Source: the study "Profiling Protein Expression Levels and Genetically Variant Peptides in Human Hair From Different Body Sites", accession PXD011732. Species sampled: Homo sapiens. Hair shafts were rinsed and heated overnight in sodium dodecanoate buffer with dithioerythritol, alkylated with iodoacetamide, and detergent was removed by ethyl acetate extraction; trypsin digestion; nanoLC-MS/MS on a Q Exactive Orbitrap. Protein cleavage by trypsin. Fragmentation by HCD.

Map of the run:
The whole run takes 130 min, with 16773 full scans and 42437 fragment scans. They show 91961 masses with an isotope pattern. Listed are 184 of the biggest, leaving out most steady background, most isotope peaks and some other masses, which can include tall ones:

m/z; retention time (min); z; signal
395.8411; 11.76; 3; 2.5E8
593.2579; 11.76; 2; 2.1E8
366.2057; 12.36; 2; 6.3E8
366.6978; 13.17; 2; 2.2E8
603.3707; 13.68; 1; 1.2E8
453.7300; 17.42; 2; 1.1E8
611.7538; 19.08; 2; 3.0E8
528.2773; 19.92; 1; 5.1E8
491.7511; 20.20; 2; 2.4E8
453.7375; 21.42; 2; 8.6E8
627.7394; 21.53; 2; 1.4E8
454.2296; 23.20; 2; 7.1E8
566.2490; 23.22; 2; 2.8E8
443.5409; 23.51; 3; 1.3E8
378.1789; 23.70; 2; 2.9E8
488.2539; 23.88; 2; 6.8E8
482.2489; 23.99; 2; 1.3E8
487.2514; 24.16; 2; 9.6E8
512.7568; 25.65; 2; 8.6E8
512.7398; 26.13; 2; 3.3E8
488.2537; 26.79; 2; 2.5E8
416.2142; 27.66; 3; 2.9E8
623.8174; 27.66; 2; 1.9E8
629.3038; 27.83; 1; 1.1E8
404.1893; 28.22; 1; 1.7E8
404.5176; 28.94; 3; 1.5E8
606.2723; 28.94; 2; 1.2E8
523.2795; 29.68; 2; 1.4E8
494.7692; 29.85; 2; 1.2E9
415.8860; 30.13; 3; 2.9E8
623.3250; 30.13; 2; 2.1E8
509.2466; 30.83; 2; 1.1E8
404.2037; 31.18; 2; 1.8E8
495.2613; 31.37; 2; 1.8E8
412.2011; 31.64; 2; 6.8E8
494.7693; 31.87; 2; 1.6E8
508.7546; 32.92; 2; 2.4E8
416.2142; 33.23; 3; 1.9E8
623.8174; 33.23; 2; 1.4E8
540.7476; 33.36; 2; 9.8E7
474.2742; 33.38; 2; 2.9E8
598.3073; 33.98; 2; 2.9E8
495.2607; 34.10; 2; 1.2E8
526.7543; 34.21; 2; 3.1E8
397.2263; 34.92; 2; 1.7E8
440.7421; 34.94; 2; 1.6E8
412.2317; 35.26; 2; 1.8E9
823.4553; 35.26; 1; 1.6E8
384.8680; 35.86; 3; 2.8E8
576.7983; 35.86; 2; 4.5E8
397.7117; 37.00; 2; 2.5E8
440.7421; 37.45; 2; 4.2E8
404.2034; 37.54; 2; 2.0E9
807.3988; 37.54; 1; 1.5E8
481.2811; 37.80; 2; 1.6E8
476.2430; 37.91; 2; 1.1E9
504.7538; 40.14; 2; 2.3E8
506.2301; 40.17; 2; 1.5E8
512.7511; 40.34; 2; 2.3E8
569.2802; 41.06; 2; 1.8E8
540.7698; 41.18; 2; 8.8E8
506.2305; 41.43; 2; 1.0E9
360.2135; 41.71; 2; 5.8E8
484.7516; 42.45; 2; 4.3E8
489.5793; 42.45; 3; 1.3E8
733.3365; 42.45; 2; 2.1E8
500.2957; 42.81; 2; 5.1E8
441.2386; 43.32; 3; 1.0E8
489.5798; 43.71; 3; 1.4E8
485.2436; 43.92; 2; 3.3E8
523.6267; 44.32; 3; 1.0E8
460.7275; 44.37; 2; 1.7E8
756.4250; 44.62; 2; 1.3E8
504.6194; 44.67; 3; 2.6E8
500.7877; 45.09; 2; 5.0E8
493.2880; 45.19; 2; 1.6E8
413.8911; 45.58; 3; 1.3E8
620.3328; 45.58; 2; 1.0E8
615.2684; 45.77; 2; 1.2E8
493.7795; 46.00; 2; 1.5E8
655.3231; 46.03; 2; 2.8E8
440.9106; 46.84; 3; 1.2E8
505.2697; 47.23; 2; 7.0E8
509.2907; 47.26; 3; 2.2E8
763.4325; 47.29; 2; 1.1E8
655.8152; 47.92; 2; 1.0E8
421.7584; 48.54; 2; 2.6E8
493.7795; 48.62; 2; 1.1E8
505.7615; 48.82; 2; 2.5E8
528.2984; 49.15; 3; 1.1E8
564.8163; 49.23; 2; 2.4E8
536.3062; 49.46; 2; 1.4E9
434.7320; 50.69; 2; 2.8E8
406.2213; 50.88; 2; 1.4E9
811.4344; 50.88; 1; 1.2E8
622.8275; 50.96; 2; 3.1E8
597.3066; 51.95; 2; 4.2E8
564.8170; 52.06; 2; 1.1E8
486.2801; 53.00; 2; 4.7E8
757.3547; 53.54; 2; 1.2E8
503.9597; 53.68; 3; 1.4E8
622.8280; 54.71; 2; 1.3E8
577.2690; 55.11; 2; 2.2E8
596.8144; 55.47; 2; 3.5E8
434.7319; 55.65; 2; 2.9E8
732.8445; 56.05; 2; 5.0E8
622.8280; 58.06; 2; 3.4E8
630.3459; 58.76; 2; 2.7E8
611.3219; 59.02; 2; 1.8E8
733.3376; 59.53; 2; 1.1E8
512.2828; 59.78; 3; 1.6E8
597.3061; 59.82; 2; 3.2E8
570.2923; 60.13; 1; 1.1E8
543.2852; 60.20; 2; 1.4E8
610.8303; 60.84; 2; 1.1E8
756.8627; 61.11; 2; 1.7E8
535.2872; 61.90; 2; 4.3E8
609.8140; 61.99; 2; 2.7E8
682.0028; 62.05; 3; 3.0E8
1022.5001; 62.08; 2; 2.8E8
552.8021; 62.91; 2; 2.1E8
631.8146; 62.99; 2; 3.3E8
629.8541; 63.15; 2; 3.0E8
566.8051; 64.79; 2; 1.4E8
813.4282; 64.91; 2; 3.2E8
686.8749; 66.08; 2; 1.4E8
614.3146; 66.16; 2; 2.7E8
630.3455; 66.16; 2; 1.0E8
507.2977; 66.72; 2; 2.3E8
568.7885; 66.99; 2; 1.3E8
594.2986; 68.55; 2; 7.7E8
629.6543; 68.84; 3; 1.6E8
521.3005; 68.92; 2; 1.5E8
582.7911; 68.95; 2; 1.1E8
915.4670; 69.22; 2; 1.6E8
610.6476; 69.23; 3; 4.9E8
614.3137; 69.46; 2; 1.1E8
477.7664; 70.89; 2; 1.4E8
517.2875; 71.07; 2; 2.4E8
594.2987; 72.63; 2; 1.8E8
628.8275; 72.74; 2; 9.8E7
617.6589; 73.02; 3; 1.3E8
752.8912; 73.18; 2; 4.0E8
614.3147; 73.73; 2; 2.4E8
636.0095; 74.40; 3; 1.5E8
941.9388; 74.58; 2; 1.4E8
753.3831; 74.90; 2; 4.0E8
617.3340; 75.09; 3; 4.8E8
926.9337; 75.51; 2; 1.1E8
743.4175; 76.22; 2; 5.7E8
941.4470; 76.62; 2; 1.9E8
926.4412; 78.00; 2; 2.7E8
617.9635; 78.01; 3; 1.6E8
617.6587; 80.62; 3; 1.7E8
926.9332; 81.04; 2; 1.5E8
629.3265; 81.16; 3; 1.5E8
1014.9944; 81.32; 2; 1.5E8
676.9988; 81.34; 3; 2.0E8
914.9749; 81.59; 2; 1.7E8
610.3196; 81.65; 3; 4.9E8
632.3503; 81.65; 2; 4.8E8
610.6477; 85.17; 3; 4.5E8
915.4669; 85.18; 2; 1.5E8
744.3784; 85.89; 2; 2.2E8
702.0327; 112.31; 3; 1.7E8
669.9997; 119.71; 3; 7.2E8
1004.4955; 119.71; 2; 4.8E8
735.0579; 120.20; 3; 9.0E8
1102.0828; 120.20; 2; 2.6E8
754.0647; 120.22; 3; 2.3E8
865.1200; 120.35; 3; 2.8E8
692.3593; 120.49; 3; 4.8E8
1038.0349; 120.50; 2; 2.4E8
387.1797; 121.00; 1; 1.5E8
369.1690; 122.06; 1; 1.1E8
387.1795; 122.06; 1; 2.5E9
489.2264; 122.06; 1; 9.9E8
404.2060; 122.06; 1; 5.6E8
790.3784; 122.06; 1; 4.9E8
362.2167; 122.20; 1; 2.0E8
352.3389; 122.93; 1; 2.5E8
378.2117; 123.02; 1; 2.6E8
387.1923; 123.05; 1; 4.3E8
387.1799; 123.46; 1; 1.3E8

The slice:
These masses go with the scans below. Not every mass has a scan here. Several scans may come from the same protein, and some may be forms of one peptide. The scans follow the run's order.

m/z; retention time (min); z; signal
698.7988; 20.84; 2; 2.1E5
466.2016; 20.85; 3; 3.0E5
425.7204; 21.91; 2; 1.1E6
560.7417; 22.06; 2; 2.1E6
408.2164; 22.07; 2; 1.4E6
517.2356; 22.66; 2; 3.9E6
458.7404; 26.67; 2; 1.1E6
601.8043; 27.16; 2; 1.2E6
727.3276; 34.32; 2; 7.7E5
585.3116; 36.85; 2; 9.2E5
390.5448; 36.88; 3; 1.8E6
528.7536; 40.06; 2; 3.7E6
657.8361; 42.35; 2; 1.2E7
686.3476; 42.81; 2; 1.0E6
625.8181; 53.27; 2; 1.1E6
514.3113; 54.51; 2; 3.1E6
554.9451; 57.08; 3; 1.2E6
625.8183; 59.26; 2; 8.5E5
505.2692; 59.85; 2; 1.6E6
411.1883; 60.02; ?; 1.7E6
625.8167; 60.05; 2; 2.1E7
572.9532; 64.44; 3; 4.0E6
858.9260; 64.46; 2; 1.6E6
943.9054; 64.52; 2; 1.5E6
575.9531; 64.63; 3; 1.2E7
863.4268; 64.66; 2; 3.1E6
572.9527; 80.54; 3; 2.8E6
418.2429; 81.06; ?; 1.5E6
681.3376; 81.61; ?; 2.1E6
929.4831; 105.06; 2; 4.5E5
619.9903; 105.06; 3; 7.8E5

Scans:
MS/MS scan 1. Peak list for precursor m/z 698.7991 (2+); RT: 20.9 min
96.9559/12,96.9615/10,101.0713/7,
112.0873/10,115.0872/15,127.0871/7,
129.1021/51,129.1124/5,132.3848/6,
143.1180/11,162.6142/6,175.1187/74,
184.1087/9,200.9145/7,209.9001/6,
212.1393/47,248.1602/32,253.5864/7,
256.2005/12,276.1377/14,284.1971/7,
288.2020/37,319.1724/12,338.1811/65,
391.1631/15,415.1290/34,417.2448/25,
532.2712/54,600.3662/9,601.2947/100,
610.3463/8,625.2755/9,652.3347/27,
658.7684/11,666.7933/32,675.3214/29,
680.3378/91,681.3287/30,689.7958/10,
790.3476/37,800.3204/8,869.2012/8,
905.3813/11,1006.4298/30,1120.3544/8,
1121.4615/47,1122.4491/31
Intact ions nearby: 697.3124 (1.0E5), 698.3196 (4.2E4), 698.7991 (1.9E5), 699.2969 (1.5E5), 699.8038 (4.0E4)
Fragment matches: 175.1187 (y1 +R), 288.2020 (y2 +I), 417.2448 (y3 +E), 675.3214 (y5 +EE), 790.3476 (y6 +N(deam)), 905.3813 (y7 +D), 1006.4298 (y8 +T), 1121.4615 (y9 +D), 625.2755 (y10^2+ +K), 276.1377 (b2 +M(ox)K), 391.1631 (b3 +D), 212.1393 (b2-64), 666.7933 (p-64^2+), 689.7958 (p-18^2+), 112.0873 (imm R-17), 129.1124 (imm R)
Putative peptide: M(ox)KDTDN(deam)EEEIR
Assignment confidence: high

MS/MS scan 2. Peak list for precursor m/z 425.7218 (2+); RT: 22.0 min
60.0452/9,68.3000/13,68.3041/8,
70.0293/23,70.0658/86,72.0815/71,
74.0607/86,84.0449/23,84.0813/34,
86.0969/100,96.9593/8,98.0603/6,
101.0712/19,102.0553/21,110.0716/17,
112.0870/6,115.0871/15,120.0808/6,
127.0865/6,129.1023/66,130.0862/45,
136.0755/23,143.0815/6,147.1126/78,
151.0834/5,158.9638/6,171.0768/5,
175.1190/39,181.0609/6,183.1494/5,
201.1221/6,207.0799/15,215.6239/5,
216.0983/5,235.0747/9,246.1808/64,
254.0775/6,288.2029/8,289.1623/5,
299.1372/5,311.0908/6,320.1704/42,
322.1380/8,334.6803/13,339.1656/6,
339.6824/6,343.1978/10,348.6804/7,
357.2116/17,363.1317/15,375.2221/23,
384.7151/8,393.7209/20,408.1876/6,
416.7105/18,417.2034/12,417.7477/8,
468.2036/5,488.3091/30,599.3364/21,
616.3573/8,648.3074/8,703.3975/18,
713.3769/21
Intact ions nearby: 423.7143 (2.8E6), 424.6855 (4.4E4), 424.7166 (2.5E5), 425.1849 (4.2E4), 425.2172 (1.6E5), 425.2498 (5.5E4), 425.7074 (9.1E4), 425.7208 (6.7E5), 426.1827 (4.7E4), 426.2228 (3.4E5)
Fragment matches: 147.1126 (y1 +K), 246.1808 (y2 +V), 375.2221 (y3 +E), 488.3091 (y4 +L), 616.3573 (y5 +Q), 703.3975 (y6 +S), 235.0747 (b2 +M(ox)S), 363.1317 (b3 +Q), 129.1023 (y1-18), 130.0862 (y1-17), 357.2116 (y3-18), 599.3364 (y5-17), 343.1978 (y6-18^2+), 171.0768 (b2-64), 299.1372 (b3-64), 207.0799 (a2), 393.7209 (p-64^2+), 416.7105 (p-18^2+), 417.2034 (p-17^2+), 216.0983 (internal SQ), 60.0452 (imm S), 72.0815 (imm V), 84.0449 (imm E-18), 84.0813 (imm K-17), 86.0969 (imm L/I), 101.0712 (imm Q), 102.0553 (imm E)
Putative peptide: M(ox)SQLEVK
Assignment confidence: high

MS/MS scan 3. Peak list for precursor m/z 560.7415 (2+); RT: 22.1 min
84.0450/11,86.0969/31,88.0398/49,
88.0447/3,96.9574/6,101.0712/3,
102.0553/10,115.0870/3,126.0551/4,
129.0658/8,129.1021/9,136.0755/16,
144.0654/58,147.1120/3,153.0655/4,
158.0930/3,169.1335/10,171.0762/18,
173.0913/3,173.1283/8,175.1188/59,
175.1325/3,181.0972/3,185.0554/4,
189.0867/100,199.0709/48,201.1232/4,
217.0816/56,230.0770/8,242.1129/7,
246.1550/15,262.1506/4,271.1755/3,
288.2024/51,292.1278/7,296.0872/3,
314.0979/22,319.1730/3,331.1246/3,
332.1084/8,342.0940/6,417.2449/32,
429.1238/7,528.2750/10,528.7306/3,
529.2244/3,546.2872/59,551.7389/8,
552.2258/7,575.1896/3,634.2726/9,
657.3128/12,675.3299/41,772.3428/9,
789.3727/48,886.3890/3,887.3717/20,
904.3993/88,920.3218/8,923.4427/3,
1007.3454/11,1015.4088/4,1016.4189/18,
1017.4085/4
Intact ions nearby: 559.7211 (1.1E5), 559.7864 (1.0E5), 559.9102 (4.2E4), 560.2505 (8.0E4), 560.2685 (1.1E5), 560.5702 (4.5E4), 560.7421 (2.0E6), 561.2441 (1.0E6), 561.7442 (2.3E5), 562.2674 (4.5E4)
Against scan 1, the neutral mass is about 276.12 Da lighter. The peaks in common include scan 1's y1, y2, y3 and y5.
Fragment matches: 175.1188 (y1 +R), 288.2024 (y2 +I), 417.2449 (y3 +E), 546.2872 (y4 +E), 675.3299 (y5 +E), 789.3727 (y6 +N), 904.3993 (y7 +D), 217.0816 (b2 +DT), 332.1084 (b3 +D), 575.1896 (b5 +NE), 158.0930 (y1-17), 271.1755 (y2-17), 528.2750 (y4-18), 657.3128 (y5-18), 772.3428 (y6-17), 886.3890 (y7-18), 887.3717 (y7-17), 199.0709 (b2-18), 314.0979 (b3-18), 429.1238 (b4-17), 88.0398 (a1), 189.0867 (a2), 551.7389 (p-18^2+), 552.2258 (p-17^2+), 230.0770 (internal DN), 331.1246 (internal TDN), 84.0450 (imm E-18), 86.0969 (imm L/I), 102.0553 (imm E)
Putative peptide: DTDNEEEIR
Assignment confidence: high

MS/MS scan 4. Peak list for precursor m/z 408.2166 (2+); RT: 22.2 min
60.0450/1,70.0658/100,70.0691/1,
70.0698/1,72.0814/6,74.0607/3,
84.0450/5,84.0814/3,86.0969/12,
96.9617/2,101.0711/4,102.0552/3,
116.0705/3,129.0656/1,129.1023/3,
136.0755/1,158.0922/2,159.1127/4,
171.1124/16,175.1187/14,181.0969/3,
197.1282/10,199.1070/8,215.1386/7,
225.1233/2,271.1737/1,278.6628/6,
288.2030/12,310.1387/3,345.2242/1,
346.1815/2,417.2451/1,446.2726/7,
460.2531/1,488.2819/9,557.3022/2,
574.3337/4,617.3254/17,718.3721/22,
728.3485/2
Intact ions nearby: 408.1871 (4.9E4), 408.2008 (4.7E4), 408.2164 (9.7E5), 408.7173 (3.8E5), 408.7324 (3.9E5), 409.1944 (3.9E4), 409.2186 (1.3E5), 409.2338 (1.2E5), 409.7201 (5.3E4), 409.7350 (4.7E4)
Fragment matches: 175.1187 (y1 +R), 288.2030 (y2 +L), 417.2451 (y3 +E), 488.2819 (y4 +A), 617.3254 (y5 +E), 718.3721 (y6 +T), 199.1070 (b2 +PT), 158.0922 (y1-17), 271.1737 (y2-17), 181.0969 (b2-18), 310.1387 (b3-18), 171.1124 (a2), 70.0658 (imm P), 74.0607 (imm T), 84.0450 (imm E-18), 86.0969 (imm L/I), 102.0552 (imm E)
Putative peptide: PTEAELR
Assignment confidence: high

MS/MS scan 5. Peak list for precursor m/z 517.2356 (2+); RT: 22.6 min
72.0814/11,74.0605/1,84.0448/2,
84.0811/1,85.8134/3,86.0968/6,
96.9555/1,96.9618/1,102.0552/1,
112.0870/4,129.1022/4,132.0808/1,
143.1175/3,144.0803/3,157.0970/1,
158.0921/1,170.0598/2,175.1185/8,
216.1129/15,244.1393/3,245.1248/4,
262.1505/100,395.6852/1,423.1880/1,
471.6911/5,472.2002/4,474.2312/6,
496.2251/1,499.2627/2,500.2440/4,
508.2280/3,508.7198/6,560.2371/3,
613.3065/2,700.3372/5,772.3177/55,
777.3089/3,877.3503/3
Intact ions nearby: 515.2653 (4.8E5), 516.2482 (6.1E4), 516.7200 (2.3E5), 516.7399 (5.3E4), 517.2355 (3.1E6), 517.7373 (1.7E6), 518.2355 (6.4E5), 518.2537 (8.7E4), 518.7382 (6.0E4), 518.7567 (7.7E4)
Fragment matches: 175.1185 (y1 +R), 262.1505 (y2 +S), 474.2312 (y4 +PD), 395.6852 (y6^2+ +C(cam)R), 560.2371 (b3 +(cam)-WC(cam)R), 772.3177 (b5 +PD), 158.0921 (y1-17), 244.1393 (y2-18), 245.1248 (y2-17), 613.3065 (y5-17), 216.1129 (a1), 508.2280 (p-18^2+), 508.7198 (p-17^2+), 112.0870 (imm R-17)
Putative peptide: (cam)-WC(cam)RPDSR
Assignment confidence: fairly high

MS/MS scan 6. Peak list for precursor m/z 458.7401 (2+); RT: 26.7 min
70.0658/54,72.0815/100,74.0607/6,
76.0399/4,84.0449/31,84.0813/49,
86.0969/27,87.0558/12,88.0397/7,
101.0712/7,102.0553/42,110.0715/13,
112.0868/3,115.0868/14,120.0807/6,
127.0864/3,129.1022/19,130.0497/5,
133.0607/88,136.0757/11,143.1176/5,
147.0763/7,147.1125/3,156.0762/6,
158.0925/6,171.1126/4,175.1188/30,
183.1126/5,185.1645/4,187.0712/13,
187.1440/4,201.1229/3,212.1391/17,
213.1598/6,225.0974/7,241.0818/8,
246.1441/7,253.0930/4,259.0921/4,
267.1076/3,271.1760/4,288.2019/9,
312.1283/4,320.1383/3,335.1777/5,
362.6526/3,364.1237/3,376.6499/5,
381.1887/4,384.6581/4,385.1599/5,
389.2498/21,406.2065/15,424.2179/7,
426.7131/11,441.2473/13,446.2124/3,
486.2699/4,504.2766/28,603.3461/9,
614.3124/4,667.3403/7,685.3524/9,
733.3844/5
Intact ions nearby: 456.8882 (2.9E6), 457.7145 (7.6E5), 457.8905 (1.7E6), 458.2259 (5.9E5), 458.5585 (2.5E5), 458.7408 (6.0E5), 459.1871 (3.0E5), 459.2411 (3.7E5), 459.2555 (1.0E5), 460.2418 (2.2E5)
Fragment matches: none made
Putative peptide: unknown

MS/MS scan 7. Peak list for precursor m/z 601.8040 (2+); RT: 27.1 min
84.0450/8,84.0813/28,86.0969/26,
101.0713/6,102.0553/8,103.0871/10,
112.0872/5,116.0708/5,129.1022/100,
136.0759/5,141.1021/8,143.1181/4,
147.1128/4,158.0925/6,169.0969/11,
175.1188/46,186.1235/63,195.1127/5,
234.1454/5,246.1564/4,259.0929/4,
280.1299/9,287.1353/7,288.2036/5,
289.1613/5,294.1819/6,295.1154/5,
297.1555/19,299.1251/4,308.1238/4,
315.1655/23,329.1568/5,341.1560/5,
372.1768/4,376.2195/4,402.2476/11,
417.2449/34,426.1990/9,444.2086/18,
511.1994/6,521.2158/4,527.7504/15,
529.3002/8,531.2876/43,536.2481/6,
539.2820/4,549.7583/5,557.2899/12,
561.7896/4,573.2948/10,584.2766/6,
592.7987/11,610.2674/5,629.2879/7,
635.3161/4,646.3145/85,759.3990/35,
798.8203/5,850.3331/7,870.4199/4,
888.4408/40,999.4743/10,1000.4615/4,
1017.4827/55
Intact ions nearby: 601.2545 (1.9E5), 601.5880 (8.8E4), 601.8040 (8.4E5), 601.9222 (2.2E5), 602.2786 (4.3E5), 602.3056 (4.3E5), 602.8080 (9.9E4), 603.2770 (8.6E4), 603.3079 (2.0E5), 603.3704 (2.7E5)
Fragment matches: 175.1188 (y1 +R), 759.3990 (y6), 888.4408 (y7 +E), 1017.4827 (y8 +E), 573.2948 (y9^2+ +K), 186.1235 (b2 +GK), 315.1655 (b3 +E), 444.2086 (b4 +E), 158.0925 (y1-17), 999.4743 (y8-18), 1000.4615 (y8-17), 169.0969 (b2-17), 297.1555 (b3-18), 426.1990 (b4-18), 592.7987 (p-18^2+), 259.0929 (internal EE), 372.1768 (internal EEL), 84.0450 (imm E-18), 84.0813 (imm K-17), 86.0969 (imm L/I), 101.0713 (imm Q), 102.0553 (imm E), 112.0872 (imm R-17)
Putative peptide: GKEEELQDVR
Assignment confidence: fairly high

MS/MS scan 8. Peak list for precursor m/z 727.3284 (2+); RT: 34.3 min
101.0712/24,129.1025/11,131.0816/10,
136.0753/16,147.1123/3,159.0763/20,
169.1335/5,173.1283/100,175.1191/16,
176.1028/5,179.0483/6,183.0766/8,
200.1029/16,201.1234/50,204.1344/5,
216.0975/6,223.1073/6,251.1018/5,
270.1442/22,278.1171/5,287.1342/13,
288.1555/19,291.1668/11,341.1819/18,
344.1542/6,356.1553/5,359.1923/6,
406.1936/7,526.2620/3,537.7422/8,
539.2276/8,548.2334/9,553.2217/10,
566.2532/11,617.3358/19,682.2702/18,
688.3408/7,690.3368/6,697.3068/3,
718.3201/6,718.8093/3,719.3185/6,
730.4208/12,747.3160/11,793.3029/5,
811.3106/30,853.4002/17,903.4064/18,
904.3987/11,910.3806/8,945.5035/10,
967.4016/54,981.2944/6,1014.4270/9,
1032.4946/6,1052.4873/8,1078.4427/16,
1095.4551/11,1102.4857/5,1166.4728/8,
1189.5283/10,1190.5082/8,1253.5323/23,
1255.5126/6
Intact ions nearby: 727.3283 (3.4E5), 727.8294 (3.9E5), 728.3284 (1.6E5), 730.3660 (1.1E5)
Fragment matches: 147.1123 (y1 +K), 204.1344 (y2 +G), 291.1668 (y3 +S), 406.1936 (y4 +D), 553.2217 (y5 +M(ox)), 682.2702 (y6 +E), 811.3106 (y7 +E), 910.3806 (y8 +V), 967.4016 (y9 +G), 1095.4551 (y10 +Q), 548.2334 (y10^2+), 1253.5323 (y12 +SA), 201.1234 (b2 +SI), 288.1555 (b3 +S), 359.1923 (b4 +A), 129.1025 (y1-18), 747.3160 (y7-64), 793.3029 (y7-18), 903.4064 (y9-64), 1078.4427 (y10-17), 539.2276 (y10-18^2+), 1189.5283 (y12-64), 270.1442 (b3-18), 341.1819 (b4-18), 526.2620 (b6-18), 173.1283 (a2), 718.3201 (p-18^2+), 718.8093 (p-17^2+), 131.0816 (internal SA-28), 159.0763 (internal SA), 200.1029 (internal AQ), 287.1342 (internal SAQ), 344.1542 (internal SAQG), 101.0712 (imm Q)
Putative peptide: SISAQGVEEM(ox)DSGK
Assignment confidence: high

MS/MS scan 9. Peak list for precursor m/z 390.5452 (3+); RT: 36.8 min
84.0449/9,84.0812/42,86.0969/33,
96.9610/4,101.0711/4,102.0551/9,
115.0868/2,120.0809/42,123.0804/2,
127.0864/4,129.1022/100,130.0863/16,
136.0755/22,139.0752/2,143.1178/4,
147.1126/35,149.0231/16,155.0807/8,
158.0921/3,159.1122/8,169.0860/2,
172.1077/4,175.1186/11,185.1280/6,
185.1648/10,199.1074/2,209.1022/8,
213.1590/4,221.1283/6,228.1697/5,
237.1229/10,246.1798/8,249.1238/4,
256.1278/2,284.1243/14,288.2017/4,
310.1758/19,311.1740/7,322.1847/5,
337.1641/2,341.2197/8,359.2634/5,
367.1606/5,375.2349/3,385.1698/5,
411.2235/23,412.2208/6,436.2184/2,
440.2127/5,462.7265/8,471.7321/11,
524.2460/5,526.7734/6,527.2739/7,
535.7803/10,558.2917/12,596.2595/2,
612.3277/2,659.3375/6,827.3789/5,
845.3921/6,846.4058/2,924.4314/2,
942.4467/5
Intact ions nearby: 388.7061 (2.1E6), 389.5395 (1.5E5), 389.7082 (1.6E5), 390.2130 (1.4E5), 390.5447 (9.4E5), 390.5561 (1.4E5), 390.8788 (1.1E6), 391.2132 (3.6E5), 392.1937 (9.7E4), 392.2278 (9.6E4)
Fragment matches: 147.1126 (y1 +K), 310.1758 (y2 +Y), 411.2235 (y3 +T), 558.2917 (y4 +F), 659.3375 (y5 +T), 845.3921 (y7 +GE), 942.4467 (y8 +P), 471.7321 (y8^2+), 535.7803 (y9^2+ +K), 228.1697 (b2 +VK), 612.3277 (b6), 129.1022 (y1-18), 130.0863 (y1-17), 462.7265 (y8-18^2+), 526.7734 (y9-18^2+), 284.1243 (internal PGE), 385.1698 (internal PGET), 412.2208 (internal KPGE), 84.0449 (imm E-18), 84.0812 (imm K-17), 102.0551 (imm E), 120.0809 (imm F), 136.0755 (imm Y), 527.2739 (y9-18^2+ M+1)
Putative peptide: VKPGETFTYK
Assignment confidence: high

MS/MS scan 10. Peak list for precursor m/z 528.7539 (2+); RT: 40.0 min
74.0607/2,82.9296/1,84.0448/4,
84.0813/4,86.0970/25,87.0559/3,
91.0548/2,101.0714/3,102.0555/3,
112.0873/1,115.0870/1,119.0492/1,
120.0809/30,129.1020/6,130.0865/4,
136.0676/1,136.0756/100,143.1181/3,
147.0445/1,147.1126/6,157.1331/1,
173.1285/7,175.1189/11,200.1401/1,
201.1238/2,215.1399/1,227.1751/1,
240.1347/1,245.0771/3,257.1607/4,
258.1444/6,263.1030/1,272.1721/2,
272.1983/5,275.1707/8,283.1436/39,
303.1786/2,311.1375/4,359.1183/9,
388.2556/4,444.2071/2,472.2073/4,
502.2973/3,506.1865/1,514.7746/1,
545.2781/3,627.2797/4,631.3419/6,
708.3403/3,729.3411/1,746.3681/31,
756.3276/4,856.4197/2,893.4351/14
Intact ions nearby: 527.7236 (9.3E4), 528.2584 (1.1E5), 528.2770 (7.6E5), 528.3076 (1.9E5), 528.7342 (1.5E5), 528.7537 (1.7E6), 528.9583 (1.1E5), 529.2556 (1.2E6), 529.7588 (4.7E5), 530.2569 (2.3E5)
Fragment matches: 147.1126 (y1 +K), 275.1707 (y2 +Q), 388.2556 (y3 +I), 502.2973 (y4 +N), 631.3419 (y5 +E), 746.3681 (y6 +D), 893.4351 (y7 +F), 311.1375 (b2 +YF), 129.1020 (y1-18), 130.0865 (y1-17), 257.1607 (y2-18), 258.1444 (y2-17), 729.3411 (y6-17), 283.1436 (a2), 245.0771 (internal DE), 263.1030 (internal FD), 359.1183 (internal DEN), 506.1865 (internal FDEN), 84.0448 (imm E-18), 84.0813 (imm K-17), 86.0970 (imm L/I), 87.0559 (imm N), 101.0714 (imm Q), 102.0555 (imm E), 120.0809 (imm F), 136.0756 (imm Y)
Putative peptide: YFDENIQK
Assignment confidence: high

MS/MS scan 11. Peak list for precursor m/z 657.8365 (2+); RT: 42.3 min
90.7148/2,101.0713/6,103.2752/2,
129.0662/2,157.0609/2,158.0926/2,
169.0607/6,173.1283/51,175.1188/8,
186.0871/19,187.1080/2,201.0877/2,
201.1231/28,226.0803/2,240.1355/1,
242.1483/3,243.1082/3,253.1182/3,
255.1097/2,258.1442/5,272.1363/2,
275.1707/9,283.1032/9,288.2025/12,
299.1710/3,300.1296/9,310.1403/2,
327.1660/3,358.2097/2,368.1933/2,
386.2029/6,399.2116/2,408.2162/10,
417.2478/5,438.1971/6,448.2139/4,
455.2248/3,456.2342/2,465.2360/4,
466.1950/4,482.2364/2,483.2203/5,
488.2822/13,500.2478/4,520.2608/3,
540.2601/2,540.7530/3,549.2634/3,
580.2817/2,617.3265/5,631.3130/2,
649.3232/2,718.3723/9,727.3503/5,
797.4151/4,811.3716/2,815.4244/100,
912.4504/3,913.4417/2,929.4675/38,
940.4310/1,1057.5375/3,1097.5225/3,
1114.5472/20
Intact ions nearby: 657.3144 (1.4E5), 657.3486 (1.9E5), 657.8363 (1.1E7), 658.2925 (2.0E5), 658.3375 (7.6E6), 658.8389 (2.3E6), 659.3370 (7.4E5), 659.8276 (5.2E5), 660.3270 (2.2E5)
Compared with scan 4, this peptide measures about 499.24 Da heavier. Recurring here: scan 4's y1, y2, y3, y4, y5 and y6.
Fragment matches: 175.1188 (y1 +R), 288.2025 (y2 +L), 417.2478 (y3 +E), 488.2822 (y4 +A), 617.3265 (y5 +E), 718.3723 (y6 +T), 815.4244 (y7 +P), 408.2162 (y7^2+), 929.4675 (y8 +N), 465.2360 (y8^2+), 1114.5472 (y10 +GQ), 201.1231 (b2 +SL), 258.1442 (b3 +G), 386.2029 (b4 +Q), 500.2478 (b5 +N), 158.0926 (y1-17), 797.4151 (y7-18), 399.2116 (y7-18^2+), 456.2342 (y8-18^2+), 520.2608 (y9-18^2+), 1097.5225 (y10-17), 549.2634 (y10-17^2+), 240.1355 (b3-18), 368.1933 (b4-18), 482.2364 (b5-18), 483.2203 (b5-17), 173.1283 (a2), 358.2097 (a4), 649.3232 (p-17^2+), 186.0871 (internal GQ), 201.0877 (internal EA), 243.1082 (internal QN), 299.1710 (internal LGQ), 300.1296 (internal GQN), 101.0713 (imm Q)
Putative peptide: SLGQNPTEAELR
Assignment confidence: high

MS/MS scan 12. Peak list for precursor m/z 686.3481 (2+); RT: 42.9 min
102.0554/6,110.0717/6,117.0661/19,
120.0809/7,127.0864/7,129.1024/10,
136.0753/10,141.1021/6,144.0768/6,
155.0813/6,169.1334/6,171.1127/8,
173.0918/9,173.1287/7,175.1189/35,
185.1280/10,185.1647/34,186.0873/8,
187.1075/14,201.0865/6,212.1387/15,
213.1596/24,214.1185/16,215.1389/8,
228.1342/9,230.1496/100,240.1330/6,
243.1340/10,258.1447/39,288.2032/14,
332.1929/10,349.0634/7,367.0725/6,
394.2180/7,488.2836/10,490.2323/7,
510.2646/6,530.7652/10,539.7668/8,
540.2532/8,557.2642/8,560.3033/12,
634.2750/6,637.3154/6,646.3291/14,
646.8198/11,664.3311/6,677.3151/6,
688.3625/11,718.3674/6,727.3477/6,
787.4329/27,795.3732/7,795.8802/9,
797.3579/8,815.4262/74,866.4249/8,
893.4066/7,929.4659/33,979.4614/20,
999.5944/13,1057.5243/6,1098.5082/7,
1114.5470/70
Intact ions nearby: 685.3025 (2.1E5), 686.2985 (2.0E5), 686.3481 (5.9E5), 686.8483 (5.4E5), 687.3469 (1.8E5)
Fragment matches: 175.1189 (y1 +R), 288.2032 (y2 +L), 488.2836 (y4 +AE), 718.3674 (y6 +TE), 815.4262 (y7 +P), 929.4659 (y8 +N), 1057.5243 (y9 +Q), 1114.5470 (y10 +G), 258.1447 (b2 +(cam)-SL), 557.2642 (b5 +GQN), 240.1330 (b2-18), 117.0661 (a1), 230.1496 (a2), 171.1127 (internal LG), 173.0918 (internal EA-28), 186.0873 (internal GQ), 201.0865 (internal EA), 215.1389 (internal EL-28), 243.1340 (internal EL), 102.0554 (imm E)
Putative peptide: (cam)-SLGQNPTEAELR
Assignment confidence: low

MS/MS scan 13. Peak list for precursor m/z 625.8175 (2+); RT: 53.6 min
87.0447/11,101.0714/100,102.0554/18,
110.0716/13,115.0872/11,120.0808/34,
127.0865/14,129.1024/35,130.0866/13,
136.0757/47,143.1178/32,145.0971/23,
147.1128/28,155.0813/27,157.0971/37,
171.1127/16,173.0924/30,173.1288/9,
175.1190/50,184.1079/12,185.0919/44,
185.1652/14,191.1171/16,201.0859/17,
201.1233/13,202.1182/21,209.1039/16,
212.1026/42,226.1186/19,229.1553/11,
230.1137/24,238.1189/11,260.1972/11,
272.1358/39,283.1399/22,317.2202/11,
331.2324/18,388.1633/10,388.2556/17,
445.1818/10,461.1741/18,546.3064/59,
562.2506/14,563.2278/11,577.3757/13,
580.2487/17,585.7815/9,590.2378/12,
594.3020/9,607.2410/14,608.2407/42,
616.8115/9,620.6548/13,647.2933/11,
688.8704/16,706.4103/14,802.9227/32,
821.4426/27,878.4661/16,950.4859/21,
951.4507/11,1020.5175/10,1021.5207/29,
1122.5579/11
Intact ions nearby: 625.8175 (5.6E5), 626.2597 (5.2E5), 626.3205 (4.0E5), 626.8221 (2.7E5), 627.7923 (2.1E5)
Fragment matches: none made
Putative peptide: none found

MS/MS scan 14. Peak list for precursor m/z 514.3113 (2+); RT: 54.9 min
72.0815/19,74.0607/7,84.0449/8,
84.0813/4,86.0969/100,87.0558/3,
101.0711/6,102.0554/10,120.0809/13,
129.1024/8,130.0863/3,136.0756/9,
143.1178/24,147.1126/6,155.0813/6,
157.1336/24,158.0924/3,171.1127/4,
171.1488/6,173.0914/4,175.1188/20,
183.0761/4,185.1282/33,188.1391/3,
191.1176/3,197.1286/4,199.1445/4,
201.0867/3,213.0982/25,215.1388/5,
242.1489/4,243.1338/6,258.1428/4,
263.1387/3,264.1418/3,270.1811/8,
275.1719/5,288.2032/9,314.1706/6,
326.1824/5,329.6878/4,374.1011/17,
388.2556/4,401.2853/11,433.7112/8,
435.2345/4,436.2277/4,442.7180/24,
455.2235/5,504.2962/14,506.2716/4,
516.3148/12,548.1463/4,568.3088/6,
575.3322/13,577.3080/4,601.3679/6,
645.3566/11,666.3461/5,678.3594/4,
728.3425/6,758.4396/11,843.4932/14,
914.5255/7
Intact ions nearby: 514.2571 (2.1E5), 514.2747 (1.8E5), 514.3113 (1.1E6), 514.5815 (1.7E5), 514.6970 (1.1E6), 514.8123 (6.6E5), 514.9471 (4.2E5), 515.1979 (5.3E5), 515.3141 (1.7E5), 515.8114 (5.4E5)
Fragment matches: 147.1126 (y1 +K), 388.2556 (y3 +QL), 843.4932 (y7), 914.5255 (y8 +A), 185.1282 (b2 +IA), 314.1706 (b3 +E), 129.1024 (y1-18), 130.0863 (y1-17), 157.1336 (a2), 72.0815 (imm V), 84.0449 (imm E-18), 84.0813 (imm K-17), 86.0969 (imm L/I), 87.0558 (imm N), 101.0711 (imm Q), 102.0554 (imm E)
Putative peptide: IAEVLNQLK
Assignment confidence: low

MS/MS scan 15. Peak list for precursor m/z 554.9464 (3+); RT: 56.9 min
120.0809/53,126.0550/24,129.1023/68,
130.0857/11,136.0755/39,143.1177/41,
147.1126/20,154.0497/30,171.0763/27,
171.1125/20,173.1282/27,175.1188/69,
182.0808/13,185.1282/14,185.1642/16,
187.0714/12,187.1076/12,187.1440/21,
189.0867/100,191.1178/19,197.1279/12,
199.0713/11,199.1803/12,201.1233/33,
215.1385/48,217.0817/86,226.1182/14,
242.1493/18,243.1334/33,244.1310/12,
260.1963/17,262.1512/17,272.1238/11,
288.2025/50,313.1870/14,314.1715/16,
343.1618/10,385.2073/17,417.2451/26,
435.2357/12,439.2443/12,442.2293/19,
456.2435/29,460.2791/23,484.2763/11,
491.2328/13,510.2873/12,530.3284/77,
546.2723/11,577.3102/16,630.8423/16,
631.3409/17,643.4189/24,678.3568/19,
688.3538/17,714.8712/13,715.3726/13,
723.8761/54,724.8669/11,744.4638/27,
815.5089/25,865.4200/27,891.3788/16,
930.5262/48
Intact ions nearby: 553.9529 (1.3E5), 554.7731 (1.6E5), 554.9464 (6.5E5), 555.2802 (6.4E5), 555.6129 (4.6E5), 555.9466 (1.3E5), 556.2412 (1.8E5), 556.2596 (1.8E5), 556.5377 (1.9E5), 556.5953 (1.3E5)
Fragment matches: 175.1188 (y1 +R), 288.2025 (y2 +L), 417.2451 (y3 +E), 530.3284 (y4 +L), 643.4189 (y5 +I), 744.4638 (y6 +T), 930.5262 (y8 +N(deam)A), 630.8423 (y11^2+ +SDK), 688.3538 (y12^2+ +D), 723.8761 (y13^2+ +A), 217.0817 (b2 +SE), 714.8712 (y13-18^2+), 199.0713 (b2-18), 189.0867 (a2), 631.3409 (y11^2+ M+1), 715.3726 (y13-18^2+ M+1)
Putative peptide: SEADSDKN(deam)ATILELR
Assignment confidence: high

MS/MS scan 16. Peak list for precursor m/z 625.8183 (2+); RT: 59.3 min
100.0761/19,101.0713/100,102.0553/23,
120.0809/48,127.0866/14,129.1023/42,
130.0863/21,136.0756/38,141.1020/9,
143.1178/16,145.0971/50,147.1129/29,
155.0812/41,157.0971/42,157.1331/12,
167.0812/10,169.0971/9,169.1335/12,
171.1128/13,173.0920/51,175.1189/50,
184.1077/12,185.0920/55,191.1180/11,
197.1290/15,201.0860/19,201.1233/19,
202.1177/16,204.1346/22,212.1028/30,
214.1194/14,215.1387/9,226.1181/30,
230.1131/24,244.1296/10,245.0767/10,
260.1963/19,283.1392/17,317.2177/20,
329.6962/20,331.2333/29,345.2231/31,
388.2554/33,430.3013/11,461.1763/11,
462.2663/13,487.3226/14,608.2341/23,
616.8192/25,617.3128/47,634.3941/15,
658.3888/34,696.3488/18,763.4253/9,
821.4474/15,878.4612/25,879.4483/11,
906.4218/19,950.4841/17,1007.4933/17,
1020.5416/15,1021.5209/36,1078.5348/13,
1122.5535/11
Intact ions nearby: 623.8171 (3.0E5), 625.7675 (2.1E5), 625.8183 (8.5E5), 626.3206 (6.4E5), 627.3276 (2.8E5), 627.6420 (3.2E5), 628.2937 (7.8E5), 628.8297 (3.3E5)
Fragment matches: 175.1189 (y1 +R), 879.4483 (y6), 950.4841 (y7 +A), 244.1296 (b2 +KD), 226.1181 (b2-18), 283.1392 (b3-18), 120.0809 (imm F)
Putative peptide: KDGAD(cam)FAKWR
Assignment confidence: very low
Could also be: KDGADFAK(cam)WR (very low)

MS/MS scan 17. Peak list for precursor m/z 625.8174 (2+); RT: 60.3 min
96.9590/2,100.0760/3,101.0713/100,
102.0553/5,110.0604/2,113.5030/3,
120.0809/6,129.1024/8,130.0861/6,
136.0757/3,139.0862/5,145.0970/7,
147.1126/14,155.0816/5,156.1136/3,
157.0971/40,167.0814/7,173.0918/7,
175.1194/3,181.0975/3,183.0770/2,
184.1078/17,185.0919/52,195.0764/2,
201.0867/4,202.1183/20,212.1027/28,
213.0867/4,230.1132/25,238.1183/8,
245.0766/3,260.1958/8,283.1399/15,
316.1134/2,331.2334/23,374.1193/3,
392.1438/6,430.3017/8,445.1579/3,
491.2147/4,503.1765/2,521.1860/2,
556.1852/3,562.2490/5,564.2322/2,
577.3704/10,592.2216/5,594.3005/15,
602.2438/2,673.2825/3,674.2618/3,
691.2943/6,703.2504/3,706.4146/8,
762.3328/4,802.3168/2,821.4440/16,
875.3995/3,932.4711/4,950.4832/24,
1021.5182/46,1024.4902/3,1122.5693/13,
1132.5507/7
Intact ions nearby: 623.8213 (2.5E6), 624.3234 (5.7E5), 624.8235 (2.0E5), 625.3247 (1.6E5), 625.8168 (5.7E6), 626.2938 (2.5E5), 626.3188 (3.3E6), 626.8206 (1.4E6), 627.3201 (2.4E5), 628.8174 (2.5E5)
Fragment matches: 175.1194 (y1 +R), 950.4832 (y8), 691.2943 (b6), 762.3328 (b7 +A), 932.4711 (y8-18), 283.1399 (b2-18), 673.2825 (b6-18), 120.0809 (imm F)
Putative peptide: KD(cam)GADFAKWR
Assignment confidence: low

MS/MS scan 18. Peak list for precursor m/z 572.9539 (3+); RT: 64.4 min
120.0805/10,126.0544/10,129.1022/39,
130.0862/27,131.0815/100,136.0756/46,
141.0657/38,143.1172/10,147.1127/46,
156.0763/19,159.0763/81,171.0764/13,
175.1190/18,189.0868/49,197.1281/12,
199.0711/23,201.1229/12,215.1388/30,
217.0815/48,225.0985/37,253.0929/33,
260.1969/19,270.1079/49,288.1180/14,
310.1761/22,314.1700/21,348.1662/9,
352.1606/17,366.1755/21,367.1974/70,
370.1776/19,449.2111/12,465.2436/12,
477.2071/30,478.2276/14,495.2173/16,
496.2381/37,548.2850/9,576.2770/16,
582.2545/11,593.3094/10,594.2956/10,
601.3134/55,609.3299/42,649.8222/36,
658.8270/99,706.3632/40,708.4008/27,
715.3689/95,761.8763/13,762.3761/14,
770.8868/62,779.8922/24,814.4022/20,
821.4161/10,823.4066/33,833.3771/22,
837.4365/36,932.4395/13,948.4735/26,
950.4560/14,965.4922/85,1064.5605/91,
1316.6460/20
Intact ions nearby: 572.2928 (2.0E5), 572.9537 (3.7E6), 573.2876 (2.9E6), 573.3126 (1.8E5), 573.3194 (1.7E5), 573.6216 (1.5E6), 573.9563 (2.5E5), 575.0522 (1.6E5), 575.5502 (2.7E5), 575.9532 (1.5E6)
Fragment matches: 147.1127 (y1 +K), 310.1761 (y2 +Y), 367.1974 (y3 +G), 496.2381 (y4 +E), 609.3299 (y5 +L), 837.4365 (y7 +EV), 965.4922 (y8 +Q), 1064.5605 (y9 +V), 601.3134 (y10^2+ +H), 1316.6460 (y11 +D), 658.8270 (y11^2+), 715.3689 (y12^2+ +L), 779.8922 (y13^2+ +E), 823.4066 (y14^2+ +S), 159.0763 (b2 +AS), 288.1180 (b3 +E), 129.1022 (y1-18), 130.0862 (y1-17), 478.2276 (y4-18), 948.4735 (y8-17), 649.8222 (y11-18^2+), 706.3632 (y12-18^2+), 770.8868 (y13-18^2+), 814.4022 (y14-18^2+), 141.0657 (b2-18), 270.1079 (b3-18), 131.0815 (a2), 189.0868 (internal SE-28), 199.0711 (internal SE-18), 217.0815 (internal SE), 225.0985 (internal DH-28), 253.0929 (internal DH), 352.1606 (internal DHV), 366.1755 (internal LDH), 465.2436 (internal LDHV), 495.2173 (internal ELDH), 136.0756 (imm Y)
Putative peptide: ASELDHVQEVLEGYK
Assignment confidence: high

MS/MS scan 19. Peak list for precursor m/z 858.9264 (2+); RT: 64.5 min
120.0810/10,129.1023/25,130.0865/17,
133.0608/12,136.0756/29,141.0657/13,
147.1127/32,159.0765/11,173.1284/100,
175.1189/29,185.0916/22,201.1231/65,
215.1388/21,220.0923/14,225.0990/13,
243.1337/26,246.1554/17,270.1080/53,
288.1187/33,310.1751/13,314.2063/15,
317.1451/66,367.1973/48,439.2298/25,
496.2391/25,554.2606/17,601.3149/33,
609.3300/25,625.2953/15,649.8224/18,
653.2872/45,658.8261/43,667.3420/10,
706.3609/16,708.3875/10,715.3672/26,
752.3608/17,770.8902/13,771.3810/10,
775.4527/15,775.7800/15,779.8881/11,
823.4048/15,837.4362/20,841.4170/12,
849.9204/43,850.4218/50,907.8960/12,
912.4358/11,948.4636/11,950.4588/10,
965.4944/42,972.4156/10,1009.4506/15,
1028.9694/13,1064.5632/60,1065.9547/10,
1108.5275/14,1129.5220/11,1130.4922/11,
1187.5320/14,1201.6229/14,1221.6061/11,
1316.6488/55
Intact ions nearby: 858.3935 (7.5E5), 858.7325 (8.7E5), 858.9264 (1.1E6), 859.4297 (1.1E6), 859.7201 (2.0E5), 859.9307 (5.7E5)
The same neutral mass as scan 18, at another charge and at about the same time. The peaks in common include scan 18's y8, y9, y10^2+, y11, y11^2+, y12^2+, y13^2+ and y14^2+.
Fragment matches: 147.1127 (y1 +K), 310.1751 (y2 +Y), 367.1973 (y3 +G), 496.2391 (y4 +E), 609.3300 (y5 +L), 708.3875 (y6 +V), 837.4362 (y7 +E), 965.4944 (y8 +Q), 1064.5632 (y9 +V), 1201.6229 (y10 +H), 601.3149 (y10^2+), 1316.6488 (y11 +D), 658.8261 (y11^2+), 715.3672 (y12^2+ +L), 779.8881 (y13^2+ +E), 823.4048 (y14^2+ +S), 159.0765 (b2 +AS), 288.1187 (b3 +E), 653.2872 (b6 +LDH), 752.3608 (b7 +V), 1009.4506 (b9 +QE), 1108.5275 (b10 +V), 1221.6061 (b11 +L), 129.1023 (y1-18), 130.0865 (y1-17), 948.4636 (y8-17), 649.8224 (y11-18^2+), 706.3609 (y12-18^2+), 770.8902 (y13-18^2+), 771.3810 (y13-17^2+), 141.0657 (b2-18), 270.1080 (b3-18), 625.2953 (a6), 849.9204 (p-18^2+), 850.4218 (p-17^2+), 215.1388 (internal EL-28), 243.1337 (internal EL), 136.0756 (imm Y)
Putative peptide: ASELDHVQEVLEGYK
Assignment confidence: high

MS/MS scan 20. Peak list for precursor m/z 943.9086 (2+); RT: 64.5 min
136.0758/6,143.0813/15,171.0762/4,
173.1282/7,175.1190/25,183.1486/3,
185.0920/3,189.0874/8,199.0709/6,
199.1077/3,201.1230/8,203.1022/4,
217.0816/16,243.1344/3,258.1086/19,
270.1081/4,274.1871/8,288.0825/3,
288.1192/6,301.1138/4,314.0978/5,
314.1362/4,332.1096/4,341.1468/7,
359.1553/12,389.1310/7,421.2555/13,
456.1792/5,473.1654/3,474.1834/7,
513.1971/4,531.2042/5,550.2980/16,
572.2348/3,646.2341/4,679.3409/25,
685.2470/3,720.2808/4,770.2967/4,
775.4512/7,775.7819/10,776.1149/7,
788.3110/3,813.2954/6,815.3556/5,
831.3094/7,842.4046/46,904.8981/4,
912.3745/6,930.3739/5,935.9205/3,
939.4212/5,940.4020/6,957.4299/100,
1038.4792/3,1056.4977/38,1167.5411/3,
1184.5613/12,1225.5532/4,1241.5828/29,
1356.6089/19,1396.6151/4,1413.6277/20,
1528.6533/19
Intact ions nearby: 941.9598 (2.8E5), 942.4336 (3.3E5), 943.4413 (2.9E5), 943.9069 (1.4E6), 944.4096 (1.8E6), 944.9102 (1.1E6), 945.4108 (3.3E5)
Fragment matches: 175.1190 (y1 +R), 274.1871 (y2 +V), 421.2555 (y3 +F), 550.2980 (y4 +E), 679.3409 (y5 +E), 842.4046 (y6 +Y), 957.4299 (y7 +N(deam)), 1056.4977 (y8 +V), 1184.5613 (y9 +Q), 1241.5828 (y10 +G), 1356.6089 (y11 +D), 1413.6277 (y12 +G), 1528.6533 (y13 +D), 815.3556 (y14^2+ +T), 143.0813 (b2 +AA), 258.1086 (b3 +D), 359.1553 (b4 +T), 474.1834 (b5 +D), 531.2042 (b6 +G), 646.2341 (b7 +D), 831.3094 (b9 +GQ), 930.3739 (b10 +V), 939.4212 (y7-18), 940.4020 (y7-17), 1038.4792 (y8-18), 1167.5411 (y9-17), 341.1468 (b4-18), 513.1971 (b6-18), 685.2470 (b8-18), 813.2954 (b9-18), 912.3745 (b10-18), 189.0874 (internal DT-28), 199.0709 (internal DT-18), 217.0816 (internal DT), 270.1081 (internal ADT-18), 288.0825 (internal DGD), 288.1192 (internal ADT), 301.1138 (internal DGQ), 314.0978 (internal DTD-18), 332.1096 (internal DTD), 389.1310 (internal DTDG), 136.0758 (imm Y)
Putative peptide: AADTDGDGQVN(deam)YEEFVR
Assignment confidence: high

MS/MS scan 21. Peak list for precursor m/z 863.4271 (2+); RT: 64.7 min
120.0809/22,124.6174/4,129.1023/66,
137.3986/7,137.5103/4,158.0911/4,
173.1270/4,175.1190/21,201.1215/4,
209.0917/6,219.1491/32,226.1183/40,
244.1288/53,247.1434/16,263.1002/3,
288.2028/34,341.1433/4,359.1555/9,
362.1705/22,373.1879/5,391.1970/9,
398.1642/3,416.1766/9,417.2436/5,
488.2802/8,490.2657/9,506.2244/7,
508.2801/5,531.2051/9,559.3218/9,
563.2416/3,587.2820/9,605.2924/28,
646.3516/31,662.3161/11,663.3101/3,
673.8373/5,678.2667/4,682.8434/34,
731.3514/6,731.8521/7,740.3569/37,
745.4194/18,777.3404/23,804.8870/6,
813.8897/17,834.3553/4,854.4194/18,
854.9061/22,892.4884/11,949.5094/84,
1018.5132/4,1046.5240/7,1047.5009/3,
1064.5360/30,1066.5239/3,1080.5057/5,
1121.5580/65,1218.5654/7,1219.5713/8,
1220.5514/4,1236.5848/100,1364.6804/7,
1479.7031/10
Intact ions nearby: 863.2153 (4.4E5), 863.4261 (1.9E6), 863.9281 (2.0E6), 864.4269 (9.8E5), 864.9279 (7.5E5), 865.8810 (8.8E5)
Fragment matches: 175.1190 (y1 +R), 288.2028 (y2 +L), 417.2436 (y3 +E), 488.2802 (y4 +A), 559.3218 (y5 +A), 646.3516 (y6 +S), 745.4194 (y7 +V), 892.4884 (y8 +F), 949.5094 (y9 +G), 1064.5360 (y10 +N(deam)), 1121.5580 (y11 +G), 1236.5848 (y12 +D), 1364.6804 (y13 +K), 682.8434 (y13^2+), 1479.7031 (y14 +D), 740.3569 (y14^2+), 813.8897 (y15^2+ +F), 247.1434 (b2 +VF), 362.1705 (b3 +D), 490.2657 (b4 +K), 605.2924 (b5 +D), 662.3161 (b6 +G), 777.3404 (b7 +N(deam)), 834.3553 (b8 +G), 1080.5057 (b10 +FV), 158.0911 (y1-17), 1046.5240 (y10-18), 1047.5009 (y10-17), 1218.5654 (y12-18), 673.8373 (y13-18^2+), 731.3514 (y14-18^2+), 804.8870 (y15-18^2+), 587.2820 (b5-18), 1220.5514 (b12-18), 219.1491 (a2), 854.4194 (p-18^2+), 854.9061 (p-17^2+), 244.1288 (internal DK), 263.1002 (internal FD), 359.1555 (internal DKD), 391.1970 (internal FDK), 416.1766 (internal DKDG), 506.2244 (internal FDKD), 120.0809 (imm F), 731.8521 (y14-18^2+ M+1), 1219.5713 (y12-18 M+1)
Putative peptide: VFDKDGN(deam)GFVSAAELR
Assignment confidence: high

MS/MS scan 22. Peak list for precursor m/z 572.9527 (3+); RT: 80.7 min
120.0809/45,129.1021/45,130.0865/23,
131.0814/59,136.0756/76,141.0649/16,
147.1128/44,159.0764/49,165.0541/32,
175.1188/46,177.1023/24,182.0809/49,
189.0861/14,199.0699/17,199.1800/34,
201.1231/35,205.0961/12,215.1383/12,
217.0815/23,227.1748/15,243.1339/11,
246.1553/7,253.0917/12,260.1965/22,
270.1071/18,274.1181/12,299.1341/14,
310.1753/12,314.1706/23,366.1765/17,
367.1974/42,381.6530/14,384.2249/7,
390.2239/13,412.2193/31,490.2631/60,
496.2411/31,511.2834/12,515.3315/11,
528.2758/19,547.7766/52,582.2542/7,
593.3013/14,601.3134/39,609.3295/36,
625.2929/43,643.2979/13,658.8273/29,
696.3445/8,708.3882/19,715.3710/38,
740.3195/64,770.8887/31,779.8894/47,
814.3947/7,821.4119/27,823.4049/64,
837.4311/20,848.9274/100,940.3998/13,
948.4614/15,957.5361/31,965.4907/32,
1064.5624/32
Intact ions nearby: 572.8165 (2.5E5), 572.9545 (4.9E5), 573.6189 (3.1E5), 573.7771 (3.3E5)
Same neutral mass as scan 19, in a different charge state, but 16 min later. Recurring here: scan 19's y7, y8, y9, y10^2+, y11^2+, y12^2+, y13^2+ and y14^2+.
Fragment matches: 147.1128 (y1 +K), 310.1753 (y2 +Y), 367.1974 (y3 +G), 496.2411 (y4 +E), 609.3295 (y5 +L), 708.3882 (y6 +V), 837.4311 (y7 +E), 965.4907 (y8 +Q), 1064.5624 (y9 +V), 601.3134 (y10^2+ +H), 658.8273 (y11^2+ +D), 715.3710 (y12^2+ +L), 779.8894 (y13^2+ +E), 823.4049 (y14^2+ +S), 159.0764 (b2 +AS), 129.1021 (y1-18), 130.0865 (y1-17), 948.4614 (y8-17), 770.8887 (y13-18^2+), 814.3947 (y14-18^2+), 141.0649 (b2-18), 270.1071 (b3-18), 131.0814 (a2), 189.0861 (internal SE-28), 199.0699 (internal SE-18), 215.1383 (internal EL-28), 217.0815 (internal SE), 243.1339 (internal EL), 253.0917 (internal DH), 366.1765 (internal LDH), 136.0756 (imm Y)
Putative peptide: ASELDHVQEVLEGYK
Assignment confidence: high

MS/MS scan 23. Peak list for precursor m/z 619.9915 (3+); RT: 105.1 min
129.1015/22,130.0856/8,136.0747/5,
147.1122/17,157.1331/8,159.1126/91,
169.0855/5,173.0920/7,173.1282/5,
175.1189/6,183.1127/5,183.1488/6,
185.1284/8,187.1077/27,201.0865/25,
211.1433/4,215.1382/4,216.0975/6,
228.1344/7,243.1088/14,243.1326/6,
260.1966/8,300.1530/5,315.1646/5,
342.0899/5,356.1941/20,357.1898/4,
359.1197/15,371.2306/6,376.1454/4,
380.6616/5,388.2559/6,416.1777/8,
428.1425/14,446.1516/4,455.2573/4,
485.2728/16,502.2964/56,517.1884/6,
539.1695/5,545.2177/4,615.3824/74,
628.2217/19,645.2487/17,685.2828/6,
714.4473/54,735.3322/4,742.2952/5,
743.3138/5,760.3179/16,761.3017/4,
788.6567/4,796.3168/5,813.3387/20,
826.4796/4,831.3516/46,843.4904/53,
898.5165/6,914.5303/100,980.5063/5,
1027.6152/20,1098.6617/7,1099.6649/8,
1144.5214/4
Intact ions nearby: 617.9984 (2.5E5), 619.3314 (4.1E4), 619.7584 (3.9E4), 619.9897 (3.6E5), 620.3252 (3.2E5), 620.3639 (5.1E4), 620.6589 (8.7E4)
Fragment matches: 147.1122 (y1 +K), 260.1966 (y2 +L), 388.2559 (y3 +Q), 502.2964 (y4 +N), 615.3824 (y5 +L), 714.4473 (y6 +V), 843.4904 (y7 +E), 914.5303 (y8 +A), 1027.6152 (y9 +I), 1098.6617 (y10 +A), 187.1077 (b2 +SV), 315.1646 (b3 +Q), 545.2177 (b5 +N(deam)D), 760.3179 (b7 +SQ), 831.3516 (b8 +A), 1144.5214 (b11 +IAE), 129.1015 (y1-18), 130.0856 (y1-17), 371.2306 (y3-17), 485.2728 (y4-17), 826.4796 (y7-17), 742.2952 (b7-18), 813.3387 (b8-18), 159.1126 (a2), 157.1331 (internal AI-28), 173.0920 (internal AE-28), 185.1284 (internal AI), 201.0865 (internal AE), 216.0975 (internal SQ), 228.1344 (internal VQ), 243.1088 (internal NQ), 300.1530 (internal AEV), 356.1941 (internal LNQ), 359.1197 (internal QN(deam)D), 446.1516 (internal QN(deam)DS), 1099.6649 (y10 M+1)
Putative peptide: SVQN(deam)DSQAIAEVLNQLK
Assignment confidence: fairly high

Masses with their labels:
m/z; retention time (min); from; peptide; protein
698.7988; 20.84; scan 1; M(ox)KDTDN(deam)EEEIR; CALML3
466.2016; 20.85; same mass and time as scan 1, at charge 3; M(ox)KDTDN(deam)EEEIR; CALML3
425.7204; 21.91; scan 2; M(ox)SQLEVK; DSP
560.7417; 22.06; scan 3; DTDNEEEIR; CALML3
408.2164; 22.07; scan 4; PTEAELR; CALML3
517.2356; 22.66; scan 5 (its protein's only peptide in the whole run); (cam)-WC(cam)RPDSR; KRTAP1-5 (or a close relative) (rests on one peptide)
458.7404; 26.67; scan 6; unknown; -
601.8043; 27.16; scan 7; GKEEELQDVR; -
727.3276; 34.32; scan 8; SISAQGVEEM(ox)DSGK; HEPHL1
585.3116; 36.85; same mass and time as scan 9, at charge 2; VKPGETFTYK; HEPHL1
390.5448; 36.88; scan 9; VKPGETFTYK; HEPHL1
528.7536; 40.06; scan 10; YFDENIQK; HEPHL1
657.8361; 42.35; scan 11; SLGQNPTEAELR; CALML3
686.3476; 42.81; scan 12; (cam)-SLGQNPTEAELR (only a guess); CALML3, if the peptide is right
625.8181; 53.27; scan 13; unknown; -
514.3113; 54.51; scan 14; IAEVLNQLK (uncertain); DSP, if the peptide is right
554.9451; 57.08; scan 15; SEADSDKN(deam)ATILELR; DSP
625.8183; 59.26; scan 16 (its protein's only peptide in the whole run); KDGAD(cam)FAKWR (only a guess); ALDOA (or a close relative), if the peptide is right (rests on one peptide)
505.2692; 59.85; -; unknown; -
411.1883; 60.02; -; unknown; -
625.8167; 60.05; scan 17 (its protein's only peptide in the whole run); KD(cam)GADFAKWR (only a guess); ALDOA (or a close relative), if the peptide is right (rests on one peptide)
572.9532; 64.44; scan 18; ASELDHVQEVLEGYK; -
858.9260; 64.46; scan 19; ASELDHVQEVLEGYK; -
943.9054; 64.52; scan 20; AADTDGDGQVN(deam)YEEFVR; CALML3
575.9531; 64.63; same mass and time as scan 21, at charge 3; VFDKDGN(deam)GFVSAAELR; CALML3
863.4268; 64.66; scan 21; VFDKDGN(deam)GFVSAAELR; CALML3
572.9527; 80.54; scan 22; ASELDHVQEVLEGYK; -
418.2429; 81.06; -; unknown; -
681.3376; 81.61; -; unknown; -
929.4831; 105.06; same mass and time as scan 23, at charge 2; SVQN(deam)DSQAIAEVLNQLK; DSP
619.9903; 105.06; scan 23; SVQN(deam)DSQAIAEVLNQLK; DSP

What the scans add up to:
- Scans 1, 3, 4, 11, 20 and 21: 6 peptides of Calmodulin-like protein 3 (CALML3, P27482). These scans cover residues 39-50, 77-87, 92-107 and 128-144 of its 149 residues. Scan 12 may belong here too.
- Scans 2, 15 and 23: 3 peptides of Desmoplakin (DSP, P15924). These scans cover residues 316-322, 711-727 and 1739-1753 of its 2871 residues. Scan 14 may belong here too.
- Scans 8, 9 and 10: 3 peptides of Ferroxidase HEPHL1 (HEPHL1, Q6MZM0). These scans cover residues 510-519, 593-600 and 836-849 of its 1159 residues.